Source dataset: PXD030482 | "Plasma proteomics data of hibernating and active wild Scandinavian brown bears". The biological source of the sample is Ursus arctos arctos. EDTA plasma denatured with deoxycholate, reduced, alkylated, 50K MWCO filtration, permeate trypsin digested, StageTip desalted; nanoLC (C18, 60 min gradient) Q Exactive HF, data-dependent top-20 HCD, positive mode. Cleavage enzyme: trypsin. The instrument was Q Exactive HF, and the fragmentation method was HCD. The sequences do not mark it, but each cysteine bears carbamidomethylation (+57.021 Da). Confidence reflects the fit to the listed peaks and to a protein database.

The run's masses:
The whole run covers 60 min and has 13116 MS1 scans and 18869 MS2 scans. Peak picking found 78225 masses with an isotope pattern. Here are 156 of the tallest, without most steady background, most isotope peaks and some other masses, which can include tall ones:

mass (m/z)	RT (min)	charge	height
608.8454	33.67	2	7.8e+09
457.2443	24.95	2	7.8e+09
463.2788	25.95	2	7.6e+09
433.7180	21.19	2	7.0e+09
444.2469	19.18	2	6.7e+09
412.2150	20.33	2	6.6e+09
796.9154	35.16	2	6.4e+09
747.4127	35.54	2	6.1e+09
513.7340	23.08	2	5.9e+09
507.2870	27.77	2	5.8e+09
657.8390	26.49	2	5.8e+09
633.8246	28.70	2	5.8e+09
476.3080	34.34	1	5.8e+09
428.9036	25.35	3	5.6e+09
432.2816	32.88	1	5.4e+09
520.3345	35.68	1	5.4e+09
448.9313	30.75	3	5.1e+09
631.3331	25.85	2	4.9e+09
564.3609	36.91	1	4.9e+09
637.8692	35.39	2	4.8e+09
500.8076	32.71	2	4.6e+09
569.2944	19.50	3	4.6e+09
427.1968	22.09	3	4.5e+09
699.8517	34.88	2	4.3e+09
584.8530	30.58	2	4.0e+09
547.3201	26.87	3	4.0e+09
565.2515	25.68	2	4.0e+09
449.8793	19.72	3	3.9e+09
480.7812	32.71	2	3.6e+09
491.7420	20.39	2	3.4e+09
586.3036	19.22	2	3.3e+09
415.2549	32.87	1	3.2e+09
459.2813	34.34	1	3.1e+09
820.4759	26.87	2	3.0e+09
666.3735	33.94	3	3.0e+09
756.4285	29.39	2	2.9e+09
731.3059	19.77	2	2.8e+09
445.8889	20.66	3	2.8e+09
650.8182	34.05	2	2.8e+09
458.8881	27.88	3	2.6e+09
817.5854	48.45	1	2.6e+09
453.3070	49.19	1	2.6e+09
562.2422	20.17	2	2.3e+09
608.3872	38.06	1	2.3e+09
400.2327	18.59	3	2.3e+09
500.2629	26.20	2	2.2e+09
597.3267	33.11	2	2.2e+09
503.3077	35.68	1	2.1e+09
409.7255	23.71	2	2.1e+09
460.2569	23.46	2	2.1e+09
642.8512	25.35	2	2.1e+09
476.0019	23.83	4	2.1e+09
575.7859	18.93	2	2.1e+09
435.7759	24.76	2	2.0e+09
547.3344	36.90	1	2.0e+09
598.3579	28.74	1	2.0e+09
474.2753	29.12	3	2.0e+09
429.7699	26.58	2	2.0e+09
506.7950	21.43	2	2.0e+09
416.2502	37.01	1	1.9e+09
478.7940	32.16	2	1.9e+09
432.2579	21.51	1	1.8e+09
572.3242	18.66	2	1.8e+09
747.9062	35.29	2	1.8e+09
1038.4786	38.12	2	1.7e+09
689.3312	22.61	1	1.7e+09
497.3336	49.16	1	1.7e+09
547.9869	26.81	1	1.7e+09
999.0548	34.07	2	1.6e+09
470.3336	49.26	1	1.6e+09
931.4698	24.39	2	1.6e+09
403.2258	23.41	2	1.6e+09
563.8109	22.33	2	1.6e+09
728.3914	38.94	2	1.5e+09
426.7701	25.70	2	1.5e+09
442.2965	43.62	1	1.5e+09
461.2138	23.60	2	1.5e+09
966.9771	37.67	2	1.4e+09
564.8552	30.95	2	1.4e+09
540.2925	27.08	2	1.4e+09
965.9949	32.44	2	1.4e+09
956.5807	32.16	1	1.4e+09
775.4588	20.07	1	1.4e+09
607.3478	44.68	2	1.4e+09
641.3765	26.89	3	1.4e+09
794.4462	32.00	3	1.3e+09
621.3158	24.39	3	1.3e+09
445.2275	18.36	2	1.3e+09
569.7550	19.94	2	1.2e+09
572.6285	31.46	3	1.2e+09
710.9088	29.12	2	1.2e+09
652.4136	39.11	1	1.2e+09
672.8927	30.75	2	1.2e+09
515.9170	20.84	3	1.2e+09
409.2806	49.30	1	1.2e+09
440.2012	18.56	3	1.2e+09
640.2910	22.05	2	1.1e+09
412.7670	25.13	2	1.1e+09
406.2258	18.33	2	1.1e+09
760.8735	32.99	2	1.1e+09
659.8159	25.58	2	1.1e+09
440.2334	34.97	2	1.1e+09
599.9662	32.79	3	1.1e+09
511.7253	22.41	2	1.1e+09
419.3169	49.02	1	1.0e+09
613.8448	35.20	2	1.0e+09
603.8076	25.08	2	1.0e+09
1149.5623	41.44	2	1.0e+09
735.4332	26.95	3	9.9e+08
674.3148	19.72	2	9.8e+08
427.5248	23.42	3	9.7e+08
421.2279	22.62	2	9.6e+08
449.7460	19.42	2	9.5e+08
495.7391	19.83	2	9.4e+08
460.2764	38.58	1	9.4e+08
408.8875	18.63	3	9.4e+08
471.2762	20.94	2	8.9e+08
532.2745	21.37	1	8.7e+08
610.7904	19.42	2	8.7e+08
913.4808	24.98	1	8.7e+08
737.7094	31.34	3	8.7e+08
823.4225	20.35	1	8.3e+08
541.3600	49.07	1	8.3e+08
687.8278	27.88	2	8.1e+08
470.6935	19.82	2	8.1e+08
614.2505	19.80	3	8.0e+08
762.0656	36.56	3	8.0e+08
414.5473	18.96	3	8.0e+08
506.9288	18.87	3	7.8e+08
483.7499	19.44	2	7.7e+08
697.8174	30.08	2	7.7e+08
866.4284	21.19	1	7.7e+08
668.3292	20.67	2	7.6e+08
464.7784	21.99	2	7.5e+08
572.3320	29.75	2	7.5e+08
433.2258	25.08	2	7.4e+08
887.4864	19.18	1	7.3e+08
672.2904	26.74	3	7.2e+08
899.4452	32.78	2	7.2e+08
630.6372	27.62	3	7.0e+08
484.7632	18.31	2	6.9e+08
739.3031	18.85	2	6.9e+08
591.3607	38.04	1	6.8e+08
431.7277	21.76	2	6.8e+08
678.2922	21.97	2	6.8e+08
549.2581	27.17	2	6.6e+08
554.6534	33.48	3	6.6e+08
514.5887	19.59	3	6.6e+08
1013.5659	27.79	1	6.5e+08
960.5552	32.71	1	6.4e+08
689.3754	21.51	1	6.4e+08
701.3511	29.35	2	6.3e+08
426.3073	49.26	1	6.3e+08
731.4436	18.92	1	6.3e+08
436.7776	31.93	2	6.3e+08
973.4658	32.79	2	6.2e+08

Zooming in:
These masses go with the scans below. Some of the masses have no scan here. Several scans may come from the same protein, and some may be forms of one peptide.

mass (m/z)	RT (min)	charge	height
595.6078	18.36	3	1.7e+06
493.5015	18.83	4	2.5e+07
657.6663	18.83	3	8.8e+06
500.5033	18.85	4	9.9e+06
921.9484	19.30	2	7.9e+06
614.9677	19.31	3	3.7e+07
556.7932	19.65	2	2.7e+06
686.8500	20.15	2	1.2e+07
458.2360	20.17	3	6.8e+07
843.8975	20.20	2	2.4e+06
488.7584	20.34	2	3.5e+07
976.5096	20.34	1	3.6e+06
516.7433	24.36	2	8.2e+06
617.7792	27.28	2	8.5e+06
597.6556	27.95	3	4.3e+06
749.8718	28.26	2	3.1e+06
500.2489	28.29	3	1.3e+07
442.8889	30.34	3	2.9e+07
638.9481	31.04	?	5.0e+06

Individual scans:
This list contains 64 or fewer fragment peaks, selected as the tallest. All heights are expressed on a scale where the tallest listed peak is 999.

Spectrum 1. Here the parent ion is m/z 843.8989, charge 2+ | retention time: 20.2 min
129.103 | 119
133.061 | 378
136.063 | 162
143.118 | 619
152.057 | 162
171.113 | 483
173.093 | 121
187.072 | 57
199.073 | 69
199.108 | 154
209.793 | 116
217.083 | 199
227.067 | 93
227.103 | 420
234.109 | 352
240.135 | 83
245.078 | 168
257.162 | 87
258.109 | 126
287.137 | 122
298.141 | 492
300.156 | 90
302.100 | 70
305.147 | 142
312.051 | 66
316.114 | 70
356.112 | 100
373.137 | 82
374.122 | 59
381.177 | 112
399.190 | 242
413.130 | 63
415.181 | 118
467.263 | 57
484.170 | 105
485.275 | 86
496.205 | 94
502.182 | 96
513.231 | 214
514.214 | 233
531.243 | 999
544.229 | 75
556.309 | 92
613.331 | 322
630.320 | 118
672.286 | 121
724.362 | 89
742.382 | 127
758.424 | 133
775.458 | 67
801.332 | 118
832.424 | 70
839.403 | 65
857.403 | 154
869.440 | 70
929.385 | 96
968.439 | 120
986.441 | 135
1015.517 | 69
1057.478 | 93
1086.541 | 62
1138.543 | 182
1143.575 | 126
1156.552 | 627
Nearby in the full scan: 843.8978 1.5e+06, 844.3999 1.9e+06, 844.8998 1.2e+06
Suggested sequence: AVEDEGAEQKVPEATN, 0.99
From: Antithrombin-III (SERPINC1, A0A452RZB4, Ursus americanus)
Fragment matches: 133.061 -> y1, 234.109 -> y2, 305.147 -> y3, 531.243 -> y5, 630.320 -> y6, 1015.517 -> y9, 1086.541 -> y10, 1143.575 -> y11, 171.113 -> b2, 300.156 -> b3, 415.181 -> b4, 544.229 -> b5, 672.286 -> b7, 801.332 -> b8, 929.385 -> b9, 1057.478 -> b10, 1156.552 -> b11, 217.083 -> y2-NH3, 287.137 -> y3-H2O, 513.231 -> y5-H2O, 514.214 -> y5-NH3, 869.440 -> y8-NH3, 1138.543 -> b11-H2O, 143.118 -> a2, 173.093 -> int(AT), 187.072 -> int(EG), 199.108 -> int(PE-CO), 227.067 -> int(ED-H2O), 227.103 -> int(PE), 245.078 -> int(ED), 257.162 -> int(QK), 258.109 -> int(EQ), 298.141 -> int(PEA), 302.100 -> int(DEG), 356.112 -> int(EDE-H2O), 373.137 -> int(DEGA), 374.122 -> int(EDE), 399.190 -> int(PEAT), 485.275 -> int(EQKV)

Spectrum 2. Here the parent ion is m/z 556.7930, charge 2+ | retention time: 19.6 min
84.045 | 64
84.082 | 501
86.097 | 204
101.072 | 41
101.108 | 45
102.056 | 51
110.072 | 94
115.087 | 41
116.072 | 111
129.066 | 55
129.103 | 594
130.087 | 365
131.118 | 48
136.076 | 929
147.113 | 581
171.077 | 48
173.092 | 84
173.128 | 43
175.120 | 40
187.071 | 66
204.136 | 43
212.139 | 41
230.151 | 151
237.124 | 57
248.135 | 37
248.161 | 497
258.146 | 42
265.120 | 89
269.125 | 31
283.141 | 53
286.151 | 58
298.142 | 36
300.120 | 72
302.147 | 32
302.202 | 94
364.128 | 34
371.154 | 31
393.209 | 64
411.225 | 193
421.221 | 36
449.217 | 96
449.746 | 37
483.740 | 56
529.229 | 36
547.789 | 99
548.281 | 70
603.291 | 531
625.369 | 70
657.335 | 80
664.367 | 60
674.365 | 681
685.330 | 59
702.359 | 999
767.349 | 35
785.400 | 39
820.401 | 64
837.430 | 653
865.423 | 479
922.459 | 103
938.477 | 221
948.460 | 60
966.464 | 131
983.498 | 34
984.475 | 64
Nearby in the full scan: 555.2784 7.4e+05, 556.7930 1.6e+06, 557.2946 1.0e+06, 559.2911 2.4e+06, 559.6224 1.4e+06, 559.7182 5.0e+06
Suggested sequence: REYPGVYTK, 0.99
From: Plasma kallikrein (KLKB1, A0A452RK69, Ursus americanus)
Fragment matches: 147.113 -> y1, 248.161 -> y2, 411.225 -> y3, 664.367 -> y6, 286.151 -> b2, 449.217 -> b3, 603.291 -> b5, 302.147 -> b5²⁺, 702.359 -> b6, 865.423 -> b7, 966.464 -> b8, 483.740 -> b8²⁺, 129.103 -> y1-H2O, 130.087 -> y1-NH3, 230.151 -> y2-H2O, 269.125 -> b2-NH3, 685.330 -> b6-NH3, 948.460 -> b8-H2O, 421.221 -> a3, 674.365 -> a6, 837.430 -> a7, 938.477 -> a8, 547.789 -> precursor-H2O²⁺, 548.281 -> precursor-NH3²⁺, 237.124 -> int(YT-CO), 265.120 -> int(YT), 84.045 -> immonium E-H2O, 84.082 -> immonium K-NH3, 101.108 -> immonium K, 102.056 -> immonium E, 136.076 -> immonium Y

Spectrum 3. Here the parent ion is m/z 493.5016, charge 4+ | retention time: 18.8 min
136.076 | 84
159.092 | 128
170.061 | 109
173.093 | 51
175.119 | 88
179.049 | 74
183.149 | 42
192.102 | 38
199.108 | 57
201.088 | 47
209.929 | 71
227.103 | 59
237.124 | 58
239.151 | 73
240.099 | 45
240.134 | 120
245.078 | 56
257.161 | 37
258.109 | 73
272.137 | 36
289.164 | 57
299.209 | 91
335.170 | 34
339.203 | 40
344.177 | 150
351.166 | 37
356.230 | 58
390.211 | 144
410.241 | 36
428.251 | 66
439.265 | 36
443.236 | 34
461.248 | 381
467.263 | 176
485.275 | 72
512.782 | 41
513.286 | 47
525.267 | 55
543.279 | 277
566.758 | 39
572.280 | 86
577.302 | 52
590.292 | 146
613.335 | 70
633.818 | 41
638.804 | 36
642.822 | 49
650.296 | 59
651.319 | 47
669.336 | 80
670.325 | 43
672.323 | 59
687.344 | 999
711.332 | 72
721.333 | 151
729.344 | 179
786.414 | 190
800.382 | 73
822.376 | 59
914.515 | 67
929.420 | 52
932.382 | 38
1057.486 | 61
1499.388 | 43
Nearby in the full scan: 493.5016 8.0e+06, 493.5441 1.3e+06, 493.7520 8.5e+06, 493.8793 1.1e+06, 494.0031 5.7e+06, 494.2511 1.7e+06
Suggested sequence: KAVEDEGAEQKVPEATNR, 0.99
From: Antithrombin-III (SERPINC1, A0A452RZB4, Ursus americanus)
Fragment matches: 175.119 -> y1, 289.164 -> y2, 390.211 -> y3, 461.248 -> y4, 590.292 -> y5, 687.344 -> y6, 344.177 -> y6²⁺, 786.414 -> y7, 914.515 -> y8, 299.209 -> b3, 428.251 -> b4, 543.279 -> b5, 672.323 -> b6, 729.344 -> b7, 800.382 -> b8, 929.420 -> b9, 1057.486 -> b10, 642.822 -> b12²⁺, 443.236 -> y4-H2O, 572.280 -> y5-H2O, 669.336 -> y6-H2O, 335.170 -> y6-H2O²⁺, 512.782 -> y9-H2O²⁺, 577.302 -> y10-H2O²⁺, 410.241 -> b4-H2O, 525.267 -> b5-H2O, 711.332 -> b7-H2O, 633.818 -> b12-H2O²⁺, 173.093 -> int(AT), 199.108 -> int(PE-CO), 201.088 -> int(AE), 227.103 -> int(PE), 240.099 -> int(EQ-H2O), 245.078 -> int(ED), 257.161 -> int(QK), 258.109 -> int(EQ), 356.230 -> int(QKV), 485.275 -> int(EQKV), 513.286 -> y9-H2O²⁺ isotope

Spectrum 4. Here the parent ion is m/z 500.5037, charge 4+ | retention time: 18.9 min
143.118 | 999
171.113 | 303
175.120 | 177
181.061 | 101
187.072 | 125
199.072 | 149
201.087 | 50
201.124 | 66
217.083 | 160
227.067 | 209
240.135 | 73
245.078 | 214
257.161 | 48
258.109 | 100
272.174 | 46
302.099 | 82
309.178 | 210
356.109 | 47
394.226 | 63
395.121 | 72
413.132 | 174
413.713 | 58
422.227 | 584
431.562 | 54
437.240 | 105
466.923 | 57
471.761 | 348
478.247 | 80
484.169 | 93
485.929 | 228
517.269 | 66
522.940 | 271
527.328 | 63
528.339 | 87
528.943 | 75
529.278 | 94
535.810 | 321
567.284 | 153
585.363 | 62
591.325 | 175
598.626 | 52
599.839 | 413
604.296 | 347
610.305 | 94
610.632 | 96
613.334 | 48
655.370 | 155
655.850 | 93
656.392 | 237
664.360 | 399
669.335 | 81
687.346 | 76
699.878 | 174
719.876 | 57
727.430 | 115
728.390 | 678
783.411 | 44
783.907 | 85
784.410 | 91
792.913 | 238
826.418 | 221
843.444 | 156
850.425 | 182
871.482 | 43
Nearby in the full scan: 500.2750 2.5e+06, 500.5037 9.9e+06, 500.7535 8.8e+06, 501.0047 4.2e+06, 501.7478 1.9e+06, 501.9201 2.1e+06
Suggested sequence: AVEDEGAEQKVPEATNRR, 0.99
From: Antithrombin-III (SERPINC1, A0A452RZB4, Ursus americanus)
Fragment matches: 175.120 -> y1, 309.178 -> y5²⁺, 843.444 -> y7, 422.227 -> y7²⁺, 471.761 -> y8²⁺, 535.810 -> y9²⁺, 599.839 -> y10²⁺, 664.360 -> y11²⁺, 699.878 -> y12²⁺, 466.923 -> y12³⁺, 728.390 -> y13²⁺, 485.929 -> y13³⁺, 792.913 -> y14²⁺, 528.943 -> y14³⁺, 850.425 -> y15²⁺, 567.284 -> y15³⁺, 610.305 -> y16³⁺, 171.113 -> b2, 826.418 -> y7-NH3, 413.713 -> y7-NH3²⁺, 591.325 -> y10-NH3²⁺, 655.850 -> y11-NH3²⁺, 719.876 -> y13-NH3²⁺, 783.907 -> y14-H2O²⁺, 143.118 -> a2, 187.072 -> int(EG), 201.087 -> int(AE), 217.083 -> int(ED-CO), 227.067 -> int(ED-H2O), 245.078 -> int(ED), 257.161 -> int(QK), 258.109 -> int(EQ), 302.099 -> int(DEG), 669.335 -> int(PEATNR), 529.278 -> y14³⁺ isotope, 784.410 -> y14-H2O²⁺ isotope

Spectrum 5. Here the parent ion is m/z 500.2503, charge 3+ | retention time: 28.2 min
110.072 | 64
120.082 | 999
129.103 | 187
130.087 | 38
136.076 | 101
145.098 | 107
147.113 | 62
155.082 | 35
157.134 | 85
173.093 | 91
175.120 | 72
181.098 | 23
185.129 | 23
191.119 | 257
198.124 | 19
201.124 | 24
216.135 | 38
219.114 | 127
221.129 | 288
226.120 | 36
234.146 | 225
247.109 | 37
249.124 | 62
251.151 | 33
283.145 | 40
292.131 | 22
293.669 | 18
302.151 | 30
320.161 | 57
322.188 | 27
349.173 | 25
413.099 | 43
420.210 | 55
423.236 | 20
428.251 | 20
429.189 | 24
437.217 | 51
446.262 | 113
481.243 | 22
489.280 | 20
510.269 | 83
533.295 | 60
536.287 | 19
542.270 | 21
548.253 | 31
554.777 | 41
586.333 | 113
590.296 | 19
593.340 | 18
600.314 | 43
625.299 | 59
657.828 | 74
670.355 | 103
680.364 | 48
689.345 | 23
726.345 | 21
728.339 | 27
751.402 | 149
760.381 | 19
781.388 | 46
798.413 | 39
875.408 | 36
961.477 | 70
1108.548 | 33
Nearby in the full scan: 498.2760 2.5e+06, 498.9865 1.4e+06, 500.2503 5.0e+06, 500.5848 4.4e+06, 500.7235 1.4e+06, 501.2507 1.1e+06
Suggested sequence: FATAFYQHLADSK, 0.99
From: Antithrombin-III (SERPINC1, A0A452RZB4, Ursus americanus)
Fragment matches: 147.113 -> y1, 234.146 -> y2, 349.173 -> y3, 420.210 -> y4, 533.295 -> y5, 670.355 -> y6, 798.413 -> y7, 961.477 -> y8, 481.243 -> y8²⁺, 1108.548 -> y9, 554.777 -> y9²⁺, 590.296 -> y10²⁺, 219.114 -> b2, 320.161 -> b3, 129.103 -> y1-H2O, 130.087 -> y1-NH3, 216.135 -> y2-H2O, 781.388 -> y7-NH3, 302.151 -> b3-H2O, 191.119 -> a2, 145.098 -> int(AT-CO), 155.082 -> int(AT-H2O), 157.134 -> int(LA-CO), 173.093 -> int(AT), 185.129 -> int(LA), 251.151 -> int(HL), 292.131 -> int(YQ), 322.188 -> int(HLA), 429.189 -> int(YQH), 437.217 -> int(HLAD), 542.270 -> int(YQHL), 110.072 -> immonium H, 120.082 -> immonium F, 136.076 -> immonium Y

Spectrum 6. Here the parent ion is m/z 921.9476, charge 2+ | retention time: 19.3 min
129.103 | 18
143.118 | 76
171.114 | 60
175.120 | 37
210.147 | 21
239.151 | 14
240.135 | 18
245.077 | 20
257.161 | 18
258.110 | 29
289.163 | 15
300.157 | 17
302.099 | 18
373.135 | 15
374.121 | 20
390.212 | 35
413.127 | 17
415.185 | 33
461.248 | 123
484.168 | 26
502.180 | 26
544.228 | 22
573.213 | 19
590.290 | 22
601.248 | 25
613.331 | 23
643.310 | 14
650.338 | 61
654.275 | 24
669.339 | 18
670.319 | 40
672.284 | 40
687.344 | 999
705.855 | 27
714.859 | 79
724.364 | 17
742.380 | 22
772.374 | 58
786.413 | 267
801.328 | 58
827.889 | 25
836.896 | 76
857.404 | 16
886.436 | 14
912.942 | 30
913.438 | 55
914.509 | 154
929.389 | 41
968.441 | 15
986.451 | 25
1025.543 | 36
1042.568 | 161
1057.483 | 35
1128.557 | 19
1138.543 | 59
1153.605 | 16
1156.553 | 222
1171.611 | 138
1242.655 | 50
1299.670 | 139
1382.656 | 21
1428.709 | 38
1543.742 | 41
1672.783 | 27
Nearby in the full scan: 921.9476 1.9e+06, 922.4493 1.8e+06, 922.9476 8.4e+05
Relative to scan 3, the neutral mass is about 128.10 Da lighter. Shared peaks include scan 3's y1, y2, y3, y4, y5, y6, y7 and y8. Shifted by that mass: that scan's b3 to 171.114 (b2 here), b4 to 300.157 (b3 here), b5 to 415.185 (b4 here), b6 to 544.228 (b5 here), b7 to 601.248 (b6 here).
Suggested sequence: AVEDEGAEQKVPEATNR, 0.99
From: Antithrombin-III (SERPINC1, A0A452RZB4, Ursus americanus)
Fragment matches: 175.120 -> y1, 289.163 -> y2, 390.212 -> y3, 461.248 -> y4, 590.290 -> y5, 687.344 -> y6, 786.413 -> y7, 914.509 -> y8, 1042.568 -> y9, 1171.611 -> y10, 1242.655 -> y11, 1299.670 -> y12, 650.338 -> y12²⁺, 1428.709 -> y13, 714.859 -> y13²⁺, 1543.742 -> y14, 772.374 -> y14²⁺, 1672.783 -> y15, 836.896 -> y15²⁺, 886.436 -> y16²⁺, 171.114 -> b2, 300.157 -> b3, 415.185 -> b4, 544.228 -> b5, 601.248 -> b6, 672.284 -> b7, 801.328 -> b8, 929.389 -> b9, 1057.483 -> b10, 1156.553 -> b11, 1382.656 -> b13, 669.339 -> y6-H2O, 670.319 -> y6-NH3, 1025.543 -> y9-NH3, 1153.605 -> y10-H2O, 705.855 -> y13-H2O²⁺, 827.889 -> y15-H2O²⁺, 654.275 -> b7-H2O, 1138.543 -> b11-H2O, 143.118 -> a2, 1128.557 -> a11, 912.942 -> precursor-H2O²⁺, 913.438 -> precursor-NH3²⁺, 245.077 -> int(ED), 257.161 -> int(QK), 258.110 -> int(EQ), 302.099 -> int(DEG), 373.135 -> int(DEGA), 374.121 -> int(EDE)

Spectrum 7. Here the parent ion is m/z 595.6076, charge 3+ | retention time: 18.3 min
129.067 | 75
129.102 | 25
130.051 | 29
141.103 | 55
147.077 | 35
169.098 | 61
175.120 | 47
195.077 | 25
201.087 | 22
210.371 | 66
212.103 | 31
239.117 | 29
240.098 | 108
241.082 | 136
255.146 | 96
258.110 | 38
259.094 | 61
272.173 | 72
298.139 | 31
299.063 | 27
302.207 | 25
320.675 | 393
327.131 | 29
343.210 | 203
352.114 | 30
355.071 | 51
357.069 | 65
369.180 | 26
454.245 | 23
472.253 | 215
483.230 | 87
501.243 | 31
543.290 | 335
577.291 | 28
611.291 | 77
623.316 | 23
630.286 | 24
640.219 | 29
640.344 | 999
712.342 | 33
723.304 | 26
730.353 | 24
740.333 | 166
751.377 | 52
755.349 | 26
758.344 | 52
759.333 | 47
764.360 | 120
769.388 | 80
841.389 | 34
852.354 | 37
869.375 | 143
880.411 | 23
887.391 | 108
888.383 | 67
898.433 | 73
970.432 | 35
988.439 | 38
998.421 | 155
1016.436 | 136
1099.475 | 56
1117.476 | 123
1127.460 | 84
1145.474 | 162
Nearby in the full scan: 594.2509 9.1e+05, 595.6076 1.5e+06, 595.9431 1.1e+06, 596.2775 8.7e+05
Suggested sequence: EQSRQEEEEPAEAPR, 0.99
From: Chromogranin-A (CHGA, A0A8M1GP02, Ursus maritimus)
Fragment matches: 175.120 -> y1, 272.173 -> y2, 343.210 -> y3, 472.253 -> y4, 543.290 -> y5, 640.344 -> y6, 320.675 -> y6²⁺, 769.388 -> y7, 898.433 -> y8, 764.360 -> y13²⁺, 258.110 -> b2, 501.243 -> b4, 758.344 -> b6, 887.391 -> b7, 1016.436 -> b8, 1145.474 -> b9, 255.146 -> y2-NH3, 454.245 -> y4-H2O, 623.316 -> y6-NH3, 751.377 -> y7-H2O, 880.411 -> y8-H2O, 755.349 -> y13-H2O²⁺, 240.098 -> b2-H2O, 241.082 -> b2-NH3, 327.131 -> b3-H2O, 483.230 -> b4-H2O, 611.291 -> b5-H2O, 740.333 -> b6-H2O, 869.375 -> b7-H2O, 998.421 -> b8-H2O, 1127.460 -> b9-H2O, 730.353 -> a6, 988.439 -> a8, 1117.476 -> a9, 141.103 -> int(PA-CO), 169.098 -> int(PA), 201.087 -> int(AE), 259.094 -> int(EE), 298.139 -> int(EPA), 369.180 -> int(PAEA)

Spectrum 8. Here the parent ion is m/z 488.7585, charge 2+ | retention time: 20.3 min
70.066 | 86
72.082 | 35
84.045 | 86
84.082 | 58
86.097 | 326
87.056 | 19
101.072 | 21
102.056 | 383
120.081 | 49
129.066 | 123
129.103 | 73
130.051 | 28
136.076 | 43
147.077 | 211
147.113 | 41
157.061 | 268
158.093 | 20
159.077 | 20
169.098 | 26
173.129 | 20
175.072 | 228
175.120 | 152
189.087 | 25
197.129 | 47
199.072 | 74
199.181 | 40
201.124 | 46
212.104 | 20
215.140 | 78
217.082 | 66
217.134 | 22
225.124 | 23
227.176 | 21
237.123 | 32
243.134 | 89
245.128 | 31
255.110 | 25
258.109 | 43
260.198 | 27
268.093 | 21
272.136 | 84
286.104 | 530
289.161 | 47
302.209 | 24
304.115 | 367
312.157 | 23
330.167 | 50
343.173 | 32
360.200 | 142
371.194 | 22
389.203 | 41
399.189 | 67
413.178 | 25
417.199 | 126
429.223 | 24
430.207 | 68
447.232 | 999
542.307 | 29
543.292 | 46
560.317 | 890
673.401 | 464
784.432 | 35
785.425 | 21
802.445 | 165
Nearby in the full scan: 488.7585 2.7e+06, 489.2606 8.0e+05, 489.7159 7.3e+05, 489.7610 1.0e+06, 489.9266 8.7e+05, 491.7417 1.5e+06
Suggested sequence: SSELISANR, 0.99
From: Antithrombin-III (SERPINC1, A0A452RZB4, Ursus americanus)
Fragment matches: 175.120 -> y1, 289.161 -> y2, 360.200 -> y3, 447.232 -> y4, 560.317 -> y5, 673.401 -> y6, 802.445 -> y7, 175.072 -> b2, 304.115 -> b3, 417.199 -> b4, 158.093 -> y1-NH3, 272.136 -> y2-NH3, 343.173 -> y3-NH3, 429.223 -> y4-H2O, 430.207 -> y4-NH3, 542.307 -> y5-H2O, 543.292 -> y5-NH3, 784.432 -> y7-H2O, 785.425 -> y7-NH3, 157.061 -> b2-H2O, 286.104 -> b3-H2O, 399.189 -> b4-H2O, 147.077 -> a2, 389.203 -> a4, 159.077 -> int(SA), 173.129 -> int(IS-CO), 189.087 -> int(SE-CO), 199.072 -> int(SE-H2O), 199.181 -> int(LI-CO), 201.124 -> int(IS), 215.140 -> int(EL-CO), 217.082 -> int(SE), 225.124 -> int(EL-H2O), 227.176 -> int(LI), 243.134 -> int(EL), 312.157 -> int(SEL-H2O), 330.167 -> int(SEL), 84.045 -> immonium E-H2O, 86.097 -> immonium L/I, 87.056 -> immonium N, 102.056 -> immonium E

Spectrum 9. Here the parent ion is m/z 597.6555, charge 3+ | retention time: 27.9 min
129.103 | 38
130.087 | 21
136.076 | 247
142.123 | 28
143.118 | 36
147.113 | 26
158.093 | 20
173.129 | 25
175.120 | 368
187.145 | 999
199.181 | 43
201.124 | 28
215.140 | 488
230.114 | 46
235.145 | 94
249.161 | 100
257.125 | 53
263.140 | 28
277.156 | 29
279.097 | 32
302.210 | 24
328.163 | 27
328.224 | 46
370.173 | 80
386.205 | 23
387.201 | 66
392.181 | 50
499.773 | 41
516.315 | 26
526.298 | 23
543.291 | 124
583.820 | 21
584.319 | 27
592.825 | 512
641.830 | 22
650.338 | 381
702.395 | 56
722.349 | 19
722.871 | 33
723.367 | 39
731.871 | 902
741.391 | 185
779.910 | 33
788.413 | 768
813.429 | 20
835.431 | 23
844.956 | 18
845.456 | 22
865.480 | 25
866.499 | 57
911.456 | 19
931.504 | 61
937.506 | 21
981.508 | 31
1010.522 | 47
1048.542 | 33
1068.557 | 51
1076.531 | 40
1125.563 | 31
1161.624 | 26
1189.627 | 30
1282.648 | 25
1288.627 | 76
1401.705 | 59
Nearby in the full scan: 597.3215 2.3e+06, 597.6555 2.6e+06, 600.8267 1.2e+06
Suggested sequence: TVIYSSNKRPSGIPDR isolated at M+1, 0.25; or TVIYSSN(+0.98)KRPSGIPDR, 0.10
The extra dalton could be deamidation or an isotope peak.
From: Ig-like domain-containing protein (A0A452RJH1, Ursus americanus), if the peptide is right
Fragment matches, taking the likeliest candidate: 175.120 -> y1, 387.201 -> y3, 741.391 -> y7, 844.956 -> y15²⁺, 201.124 -> b2, 702.395 -> b13²⁺, 158.093 -> y1-NH3, 370.173 -> y3-NH3, 173.129 -> a2, 136.076 -> immonium Y, 845.456 -> y15²⁺ isotope

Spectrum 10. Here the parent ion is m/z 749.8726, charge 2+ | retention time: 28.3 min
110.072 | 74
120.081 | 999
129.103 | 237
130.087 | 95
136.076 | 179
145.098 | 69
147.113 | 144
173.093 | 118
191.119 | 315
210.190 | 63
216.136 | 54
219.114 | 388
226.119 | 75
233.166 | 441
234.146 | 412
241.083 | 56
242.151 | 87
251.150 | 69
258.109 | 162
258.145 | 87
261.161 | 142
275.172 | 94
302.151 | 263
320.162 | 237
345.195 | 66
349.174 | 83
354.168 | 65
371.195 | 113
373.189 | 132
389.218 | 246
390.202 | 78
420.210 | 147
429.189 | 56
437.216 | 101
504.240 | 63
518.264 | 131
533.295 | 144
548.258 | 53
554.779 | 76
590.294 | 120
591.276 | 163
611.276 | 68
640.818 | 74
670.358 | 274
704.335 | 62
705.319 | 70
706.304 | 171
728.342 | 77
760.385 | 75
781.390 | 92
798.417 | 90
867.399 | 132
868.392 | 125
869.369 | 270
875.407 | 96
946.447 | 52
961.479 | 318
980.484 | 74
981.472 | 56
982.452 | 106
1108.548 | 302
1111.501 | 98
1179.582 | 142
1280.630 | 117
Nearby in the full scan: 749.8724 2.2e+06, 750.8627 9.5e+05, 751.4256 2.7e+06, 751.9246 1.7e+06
The same neutral mass as scan 5, in a different charge state and at about the same time. The peaks in common include that scan's y4, y5, y6, y7, y8, y9, y9²⁺ and y10²⁺.
Suggested sequence: FATAFYQHLADSK, 0.99
From: Antithrombin-III (SERPINC1, A0A452RZB4, Ursus americanus)
Fragment matches: 147.113 -> y1, 234.146 -> y2, 349.174 -> y3, 420.210 -> y4, 533.295 -> y5, 670.358 -> y6, 798.417 -> y7, 961.479 -> y8, 1108.548 -> y9, 554.779 -> y9²⁺, 1179.582 -> y10, 590.294 -> y10²⁺, 1280.630 -> y11, 640.818 -> y11²⁺, 219.114 -> b2, 320.162 -> b3, 129.103 -> y1-H2O, 130.087 -> y1-NH3, 216.136 -> y2-H2O, 781.390 -> y7-NH3, 302.151 -> b3-H2O, 373.189 -> b4-H2O, 191.119 -> a2, 145.098 -> int(AT-CO), 173.093 -> int(AT), 251.150 -> int(HL), 429.189 -> int(YQH), 437.216 -> int(HLAD), 110.072 -> immonium H, 120.081 -> immonium F, 136.076 -> immonium Y

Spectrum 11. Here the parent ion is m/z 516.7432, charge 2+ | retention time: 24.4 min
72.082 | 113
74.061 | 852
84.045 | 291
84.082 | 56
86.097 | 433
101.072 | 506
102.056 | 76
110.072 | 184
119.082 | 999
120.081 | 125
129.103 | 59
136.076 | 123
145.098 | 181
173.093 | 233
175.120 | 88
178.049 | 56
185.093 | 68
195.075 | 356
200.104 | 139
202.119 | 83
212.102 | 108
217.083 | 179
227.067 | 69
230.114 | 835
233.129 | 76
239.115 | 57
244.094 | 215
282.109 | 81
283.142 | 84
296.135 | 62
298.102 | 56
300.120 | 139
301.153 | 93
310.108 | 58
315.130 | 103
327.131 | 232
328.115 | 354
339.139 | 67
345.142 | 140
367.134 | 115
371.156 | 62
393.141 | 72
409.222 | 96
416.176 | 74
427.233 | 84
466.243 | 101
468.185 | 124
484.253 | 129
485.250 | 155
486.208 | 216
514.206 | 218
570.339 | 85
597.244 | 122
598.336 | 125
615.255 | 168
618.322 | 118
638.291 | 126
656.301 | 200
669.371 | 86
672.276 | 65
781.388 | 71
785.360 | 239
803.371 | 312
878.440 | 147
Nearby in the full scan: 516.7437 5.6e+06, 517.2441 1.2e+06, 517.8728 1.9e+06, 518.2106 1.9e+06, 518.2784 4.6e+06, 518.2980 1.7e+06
Suggested sequence: TQFGDGHTGL, 0.90
From: Plasma kallikrein (KLKB1, A0A452RK69, Ursus americanus)
Fragment matches: 427.233 -> y4, 484.253 -> y5, 656.301 -> y7, 803.371 -> y8, 230.114 -> b2, 409.222 -> y4-H2O, 466.243 -> y5-H2O, 638.291 -> y7-H2O, 785.360 -> y8-H2O, 212.102 -> b2-H2O, 74.061 -> a1, 202.119 -> a2, 296.135 -> int(GHT), 367.134 -> int(GDGH), 84.045 -> immonium Q-NH3, 86.097 -> immonium L/I, 101.072 -> immonium Q, 110.072 -> immonium H, 120.081 -> immonium F

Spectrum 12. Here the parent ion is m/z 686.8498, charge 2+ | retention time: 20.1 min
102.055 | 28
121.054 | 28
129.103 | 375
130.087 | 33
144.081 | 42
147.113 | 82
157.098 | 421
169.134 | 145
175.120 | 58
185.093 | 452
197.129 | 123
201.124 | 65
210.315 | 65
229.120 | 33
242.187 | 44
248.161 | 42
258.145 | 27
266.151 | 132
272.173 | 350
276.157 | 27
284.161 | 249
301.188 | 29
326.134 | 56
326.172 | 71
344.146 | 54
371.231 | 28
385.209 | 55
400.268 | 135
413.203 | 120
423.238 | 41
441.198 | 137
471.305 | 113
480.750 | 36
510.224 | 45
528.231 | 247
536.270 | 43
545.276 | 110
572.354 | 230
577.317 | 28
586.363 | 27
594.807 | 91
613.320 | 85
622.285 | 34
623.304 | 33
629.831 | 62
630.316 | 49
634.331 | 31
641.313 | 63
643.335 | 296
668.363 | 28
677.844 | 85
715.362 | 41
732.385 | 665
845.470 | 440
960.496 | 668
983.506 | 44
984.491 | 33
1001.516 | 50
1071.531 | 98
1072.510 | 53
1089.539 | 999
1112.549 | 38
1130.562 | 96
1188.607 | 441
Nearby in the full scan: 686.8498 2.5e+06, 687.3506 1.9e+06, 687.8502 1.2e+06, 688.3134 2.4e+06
Suggested sequence: SPVEDICTAKPR, 0.99
From: Antithrombin-III (SERPINC1, A0A452RZB4, Ursus americanus)
Fragment matches: 175.120 -> y1, 272.173 -> y2, 400.268 -> y3, 471.305 -> y4, 572.354 -> y5, 732.385 -> y6, 845.470 -> y7, 423.238 -> y7²⁺, 960.496 -> y8, 480.750 -> y8²⁺, 1089.539 -> y9, 545.276 -> y9²⁺, 1188.607 -> y10, 594.807 -> y10²⁺, 643.335 -> y11²⁺, 185.093 -> b2, 284.161 -> b3, 413.203 -> b4, 528.231 -> b5, 641.313 -> b6, 715.362 -> y6-NH3, 1071.531 -> y9-H2O, 1072.510 -> y9-NH3, 536.270 -> y9-H2O²⁺, 634.331 -> y11-H2O²⁺, 266.151 -> b3-H2O, 510.224 -> b5-H2O, 623.304 -> b6-H2O, 157.098 -> a2, 385.209 -> a4, 613.320 -> a6, 677.844 -> precursor-H2O²⁺, 169.134 -> int(PV-CO), 197.129 -> int(PV), 201.124 -> int(VE-CO), 229.120 -> int(VE), 301.188 -> int(TAK), 326.134 -> int(VED-H2O), 326.172 -> int(PVE), 344.146 -> int(VED), 441.198 -> int(PVED), 102.055 -> immonium E

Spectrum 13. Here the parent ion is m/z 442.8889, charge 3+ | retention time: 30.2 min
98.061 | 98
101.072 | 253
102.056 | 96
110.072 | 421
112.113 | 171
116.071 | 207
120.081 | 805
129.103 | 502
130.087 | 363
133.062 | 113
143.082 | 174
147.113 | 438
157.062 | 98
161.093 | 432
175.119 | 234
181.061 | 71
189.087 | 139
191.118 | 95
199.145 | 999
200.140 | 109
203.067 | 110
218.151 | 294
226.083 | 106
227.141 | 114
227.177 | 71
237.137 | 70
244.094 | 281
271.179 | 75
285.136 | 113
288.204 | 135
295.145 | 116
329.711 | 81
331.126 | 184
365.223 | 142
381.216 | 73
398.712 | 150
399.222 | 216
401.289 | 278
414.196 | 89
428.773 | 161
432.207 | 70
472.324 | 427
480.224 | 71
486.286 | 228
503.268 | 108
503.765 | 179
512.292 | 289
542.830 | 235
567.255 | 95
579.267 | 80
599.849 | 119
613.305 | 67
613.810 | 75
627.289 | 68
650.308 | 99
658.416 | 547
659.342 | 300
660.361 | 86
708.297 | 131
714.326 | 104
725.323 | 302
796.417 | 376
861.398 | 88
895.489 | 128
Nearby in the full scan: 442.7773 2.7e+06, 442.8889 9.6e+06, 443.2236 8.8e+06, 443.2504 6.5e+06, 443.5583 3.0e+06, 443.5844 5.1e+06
Suggested sequence: TSDQVHFFFAK, 0.99
From: Antithrombin-III (SERPINC1, A0A452RZB4, Ursus americanus)
Fragment matches: 147.113 -> y1, 218.151 -> y2, 365.223 -> y3, 512.292 -> y4, 796.417 -> y6, 398.712 -> y6²⁺, 895.489 -> y7, 613.305 -> y10²⁺, 189.087 -> b2, 129.103 -> y1-H2O, 130.087 -> y1-NH3, 200.140 -> y2-H2O, 503.765 -> y8-NH3²⁺, 161.093 -> a2, 331.126 -> int(SDQ), 432.207 -> int(HFF), 480.224 -> int(DQVH), 101.072 -> immonium Q, 110.072 -> immonium H, 120.081 -> immonium F, 613.810 -> y10²⁺ isotope

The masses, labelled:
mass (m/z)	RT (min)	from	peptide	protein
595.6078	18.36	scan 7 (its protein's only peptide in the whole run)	EQSRQEEEEPAEAPR	CHGA (rests on one peptide)
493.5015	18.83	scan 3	KAVEDEGAEQKVPEATNR	SERPINC1
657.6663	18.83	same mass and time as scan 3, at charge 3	KAVEDEGAEQKVPEATNR	SERPINC1
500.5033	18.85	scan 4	AVEDEGAEQKVPEATNRR	SERPINC1
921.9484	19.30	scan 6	AVEDEGAEQKVPEATNR	SERPINC1
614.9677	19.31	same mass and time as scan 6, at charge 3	AVEDEGAEQKVPEATNR	SERPINC1
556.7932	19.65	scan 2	REYPGVYTK	KLKB1
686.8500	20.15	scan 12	SPVEDICTAKPR	SERPINC1
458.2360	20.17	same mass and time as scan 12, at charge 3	SPVEDICTAKPR	SERPINC1
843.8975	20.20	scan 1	AVEDEGAEQKVPEATN	SERPINC1
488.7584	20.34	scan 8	SSELISANR	SERPINC1
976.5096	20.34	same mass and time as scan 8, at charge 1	SSELISANR	SERPINC1
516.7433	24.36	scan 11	TQFGDGHTGL	KLKB1
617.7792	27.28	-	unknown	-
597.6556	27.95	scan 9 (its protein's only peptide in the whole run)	TVIYSSNKRPSGIPDR isolated at M+1 (only a guess)	Ig-like domain-containing protein (A0A452RJH1), if the peptide is right (rests on one peptide)
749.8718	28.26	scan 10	FATAFYQHLADSK	SERPINC1
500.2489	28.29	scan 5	FATAFYQHLADSK	SERPINC1
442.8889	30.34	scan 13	TSDQVHFFFAK	SERPINC1
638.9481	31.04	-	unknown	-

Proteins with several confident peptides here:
- Scans 1, 3, 4, 5, 6, 8, 10, 12 and 13: 8 peptides of Antithrombin-III (SERPINC1, A0A452RZB4, Ursus americanus). These scans cover residues 35-46, 62-80, 91-103, 148-158 and 170-178 of its 465 residues.
- Scans 2 and 11: 2 peptides of Plasma kallikrein (KLKB1, A0A452RK69, Ursus americanus). These scans cover residues 605-613 and 625-634 of its 634 residues.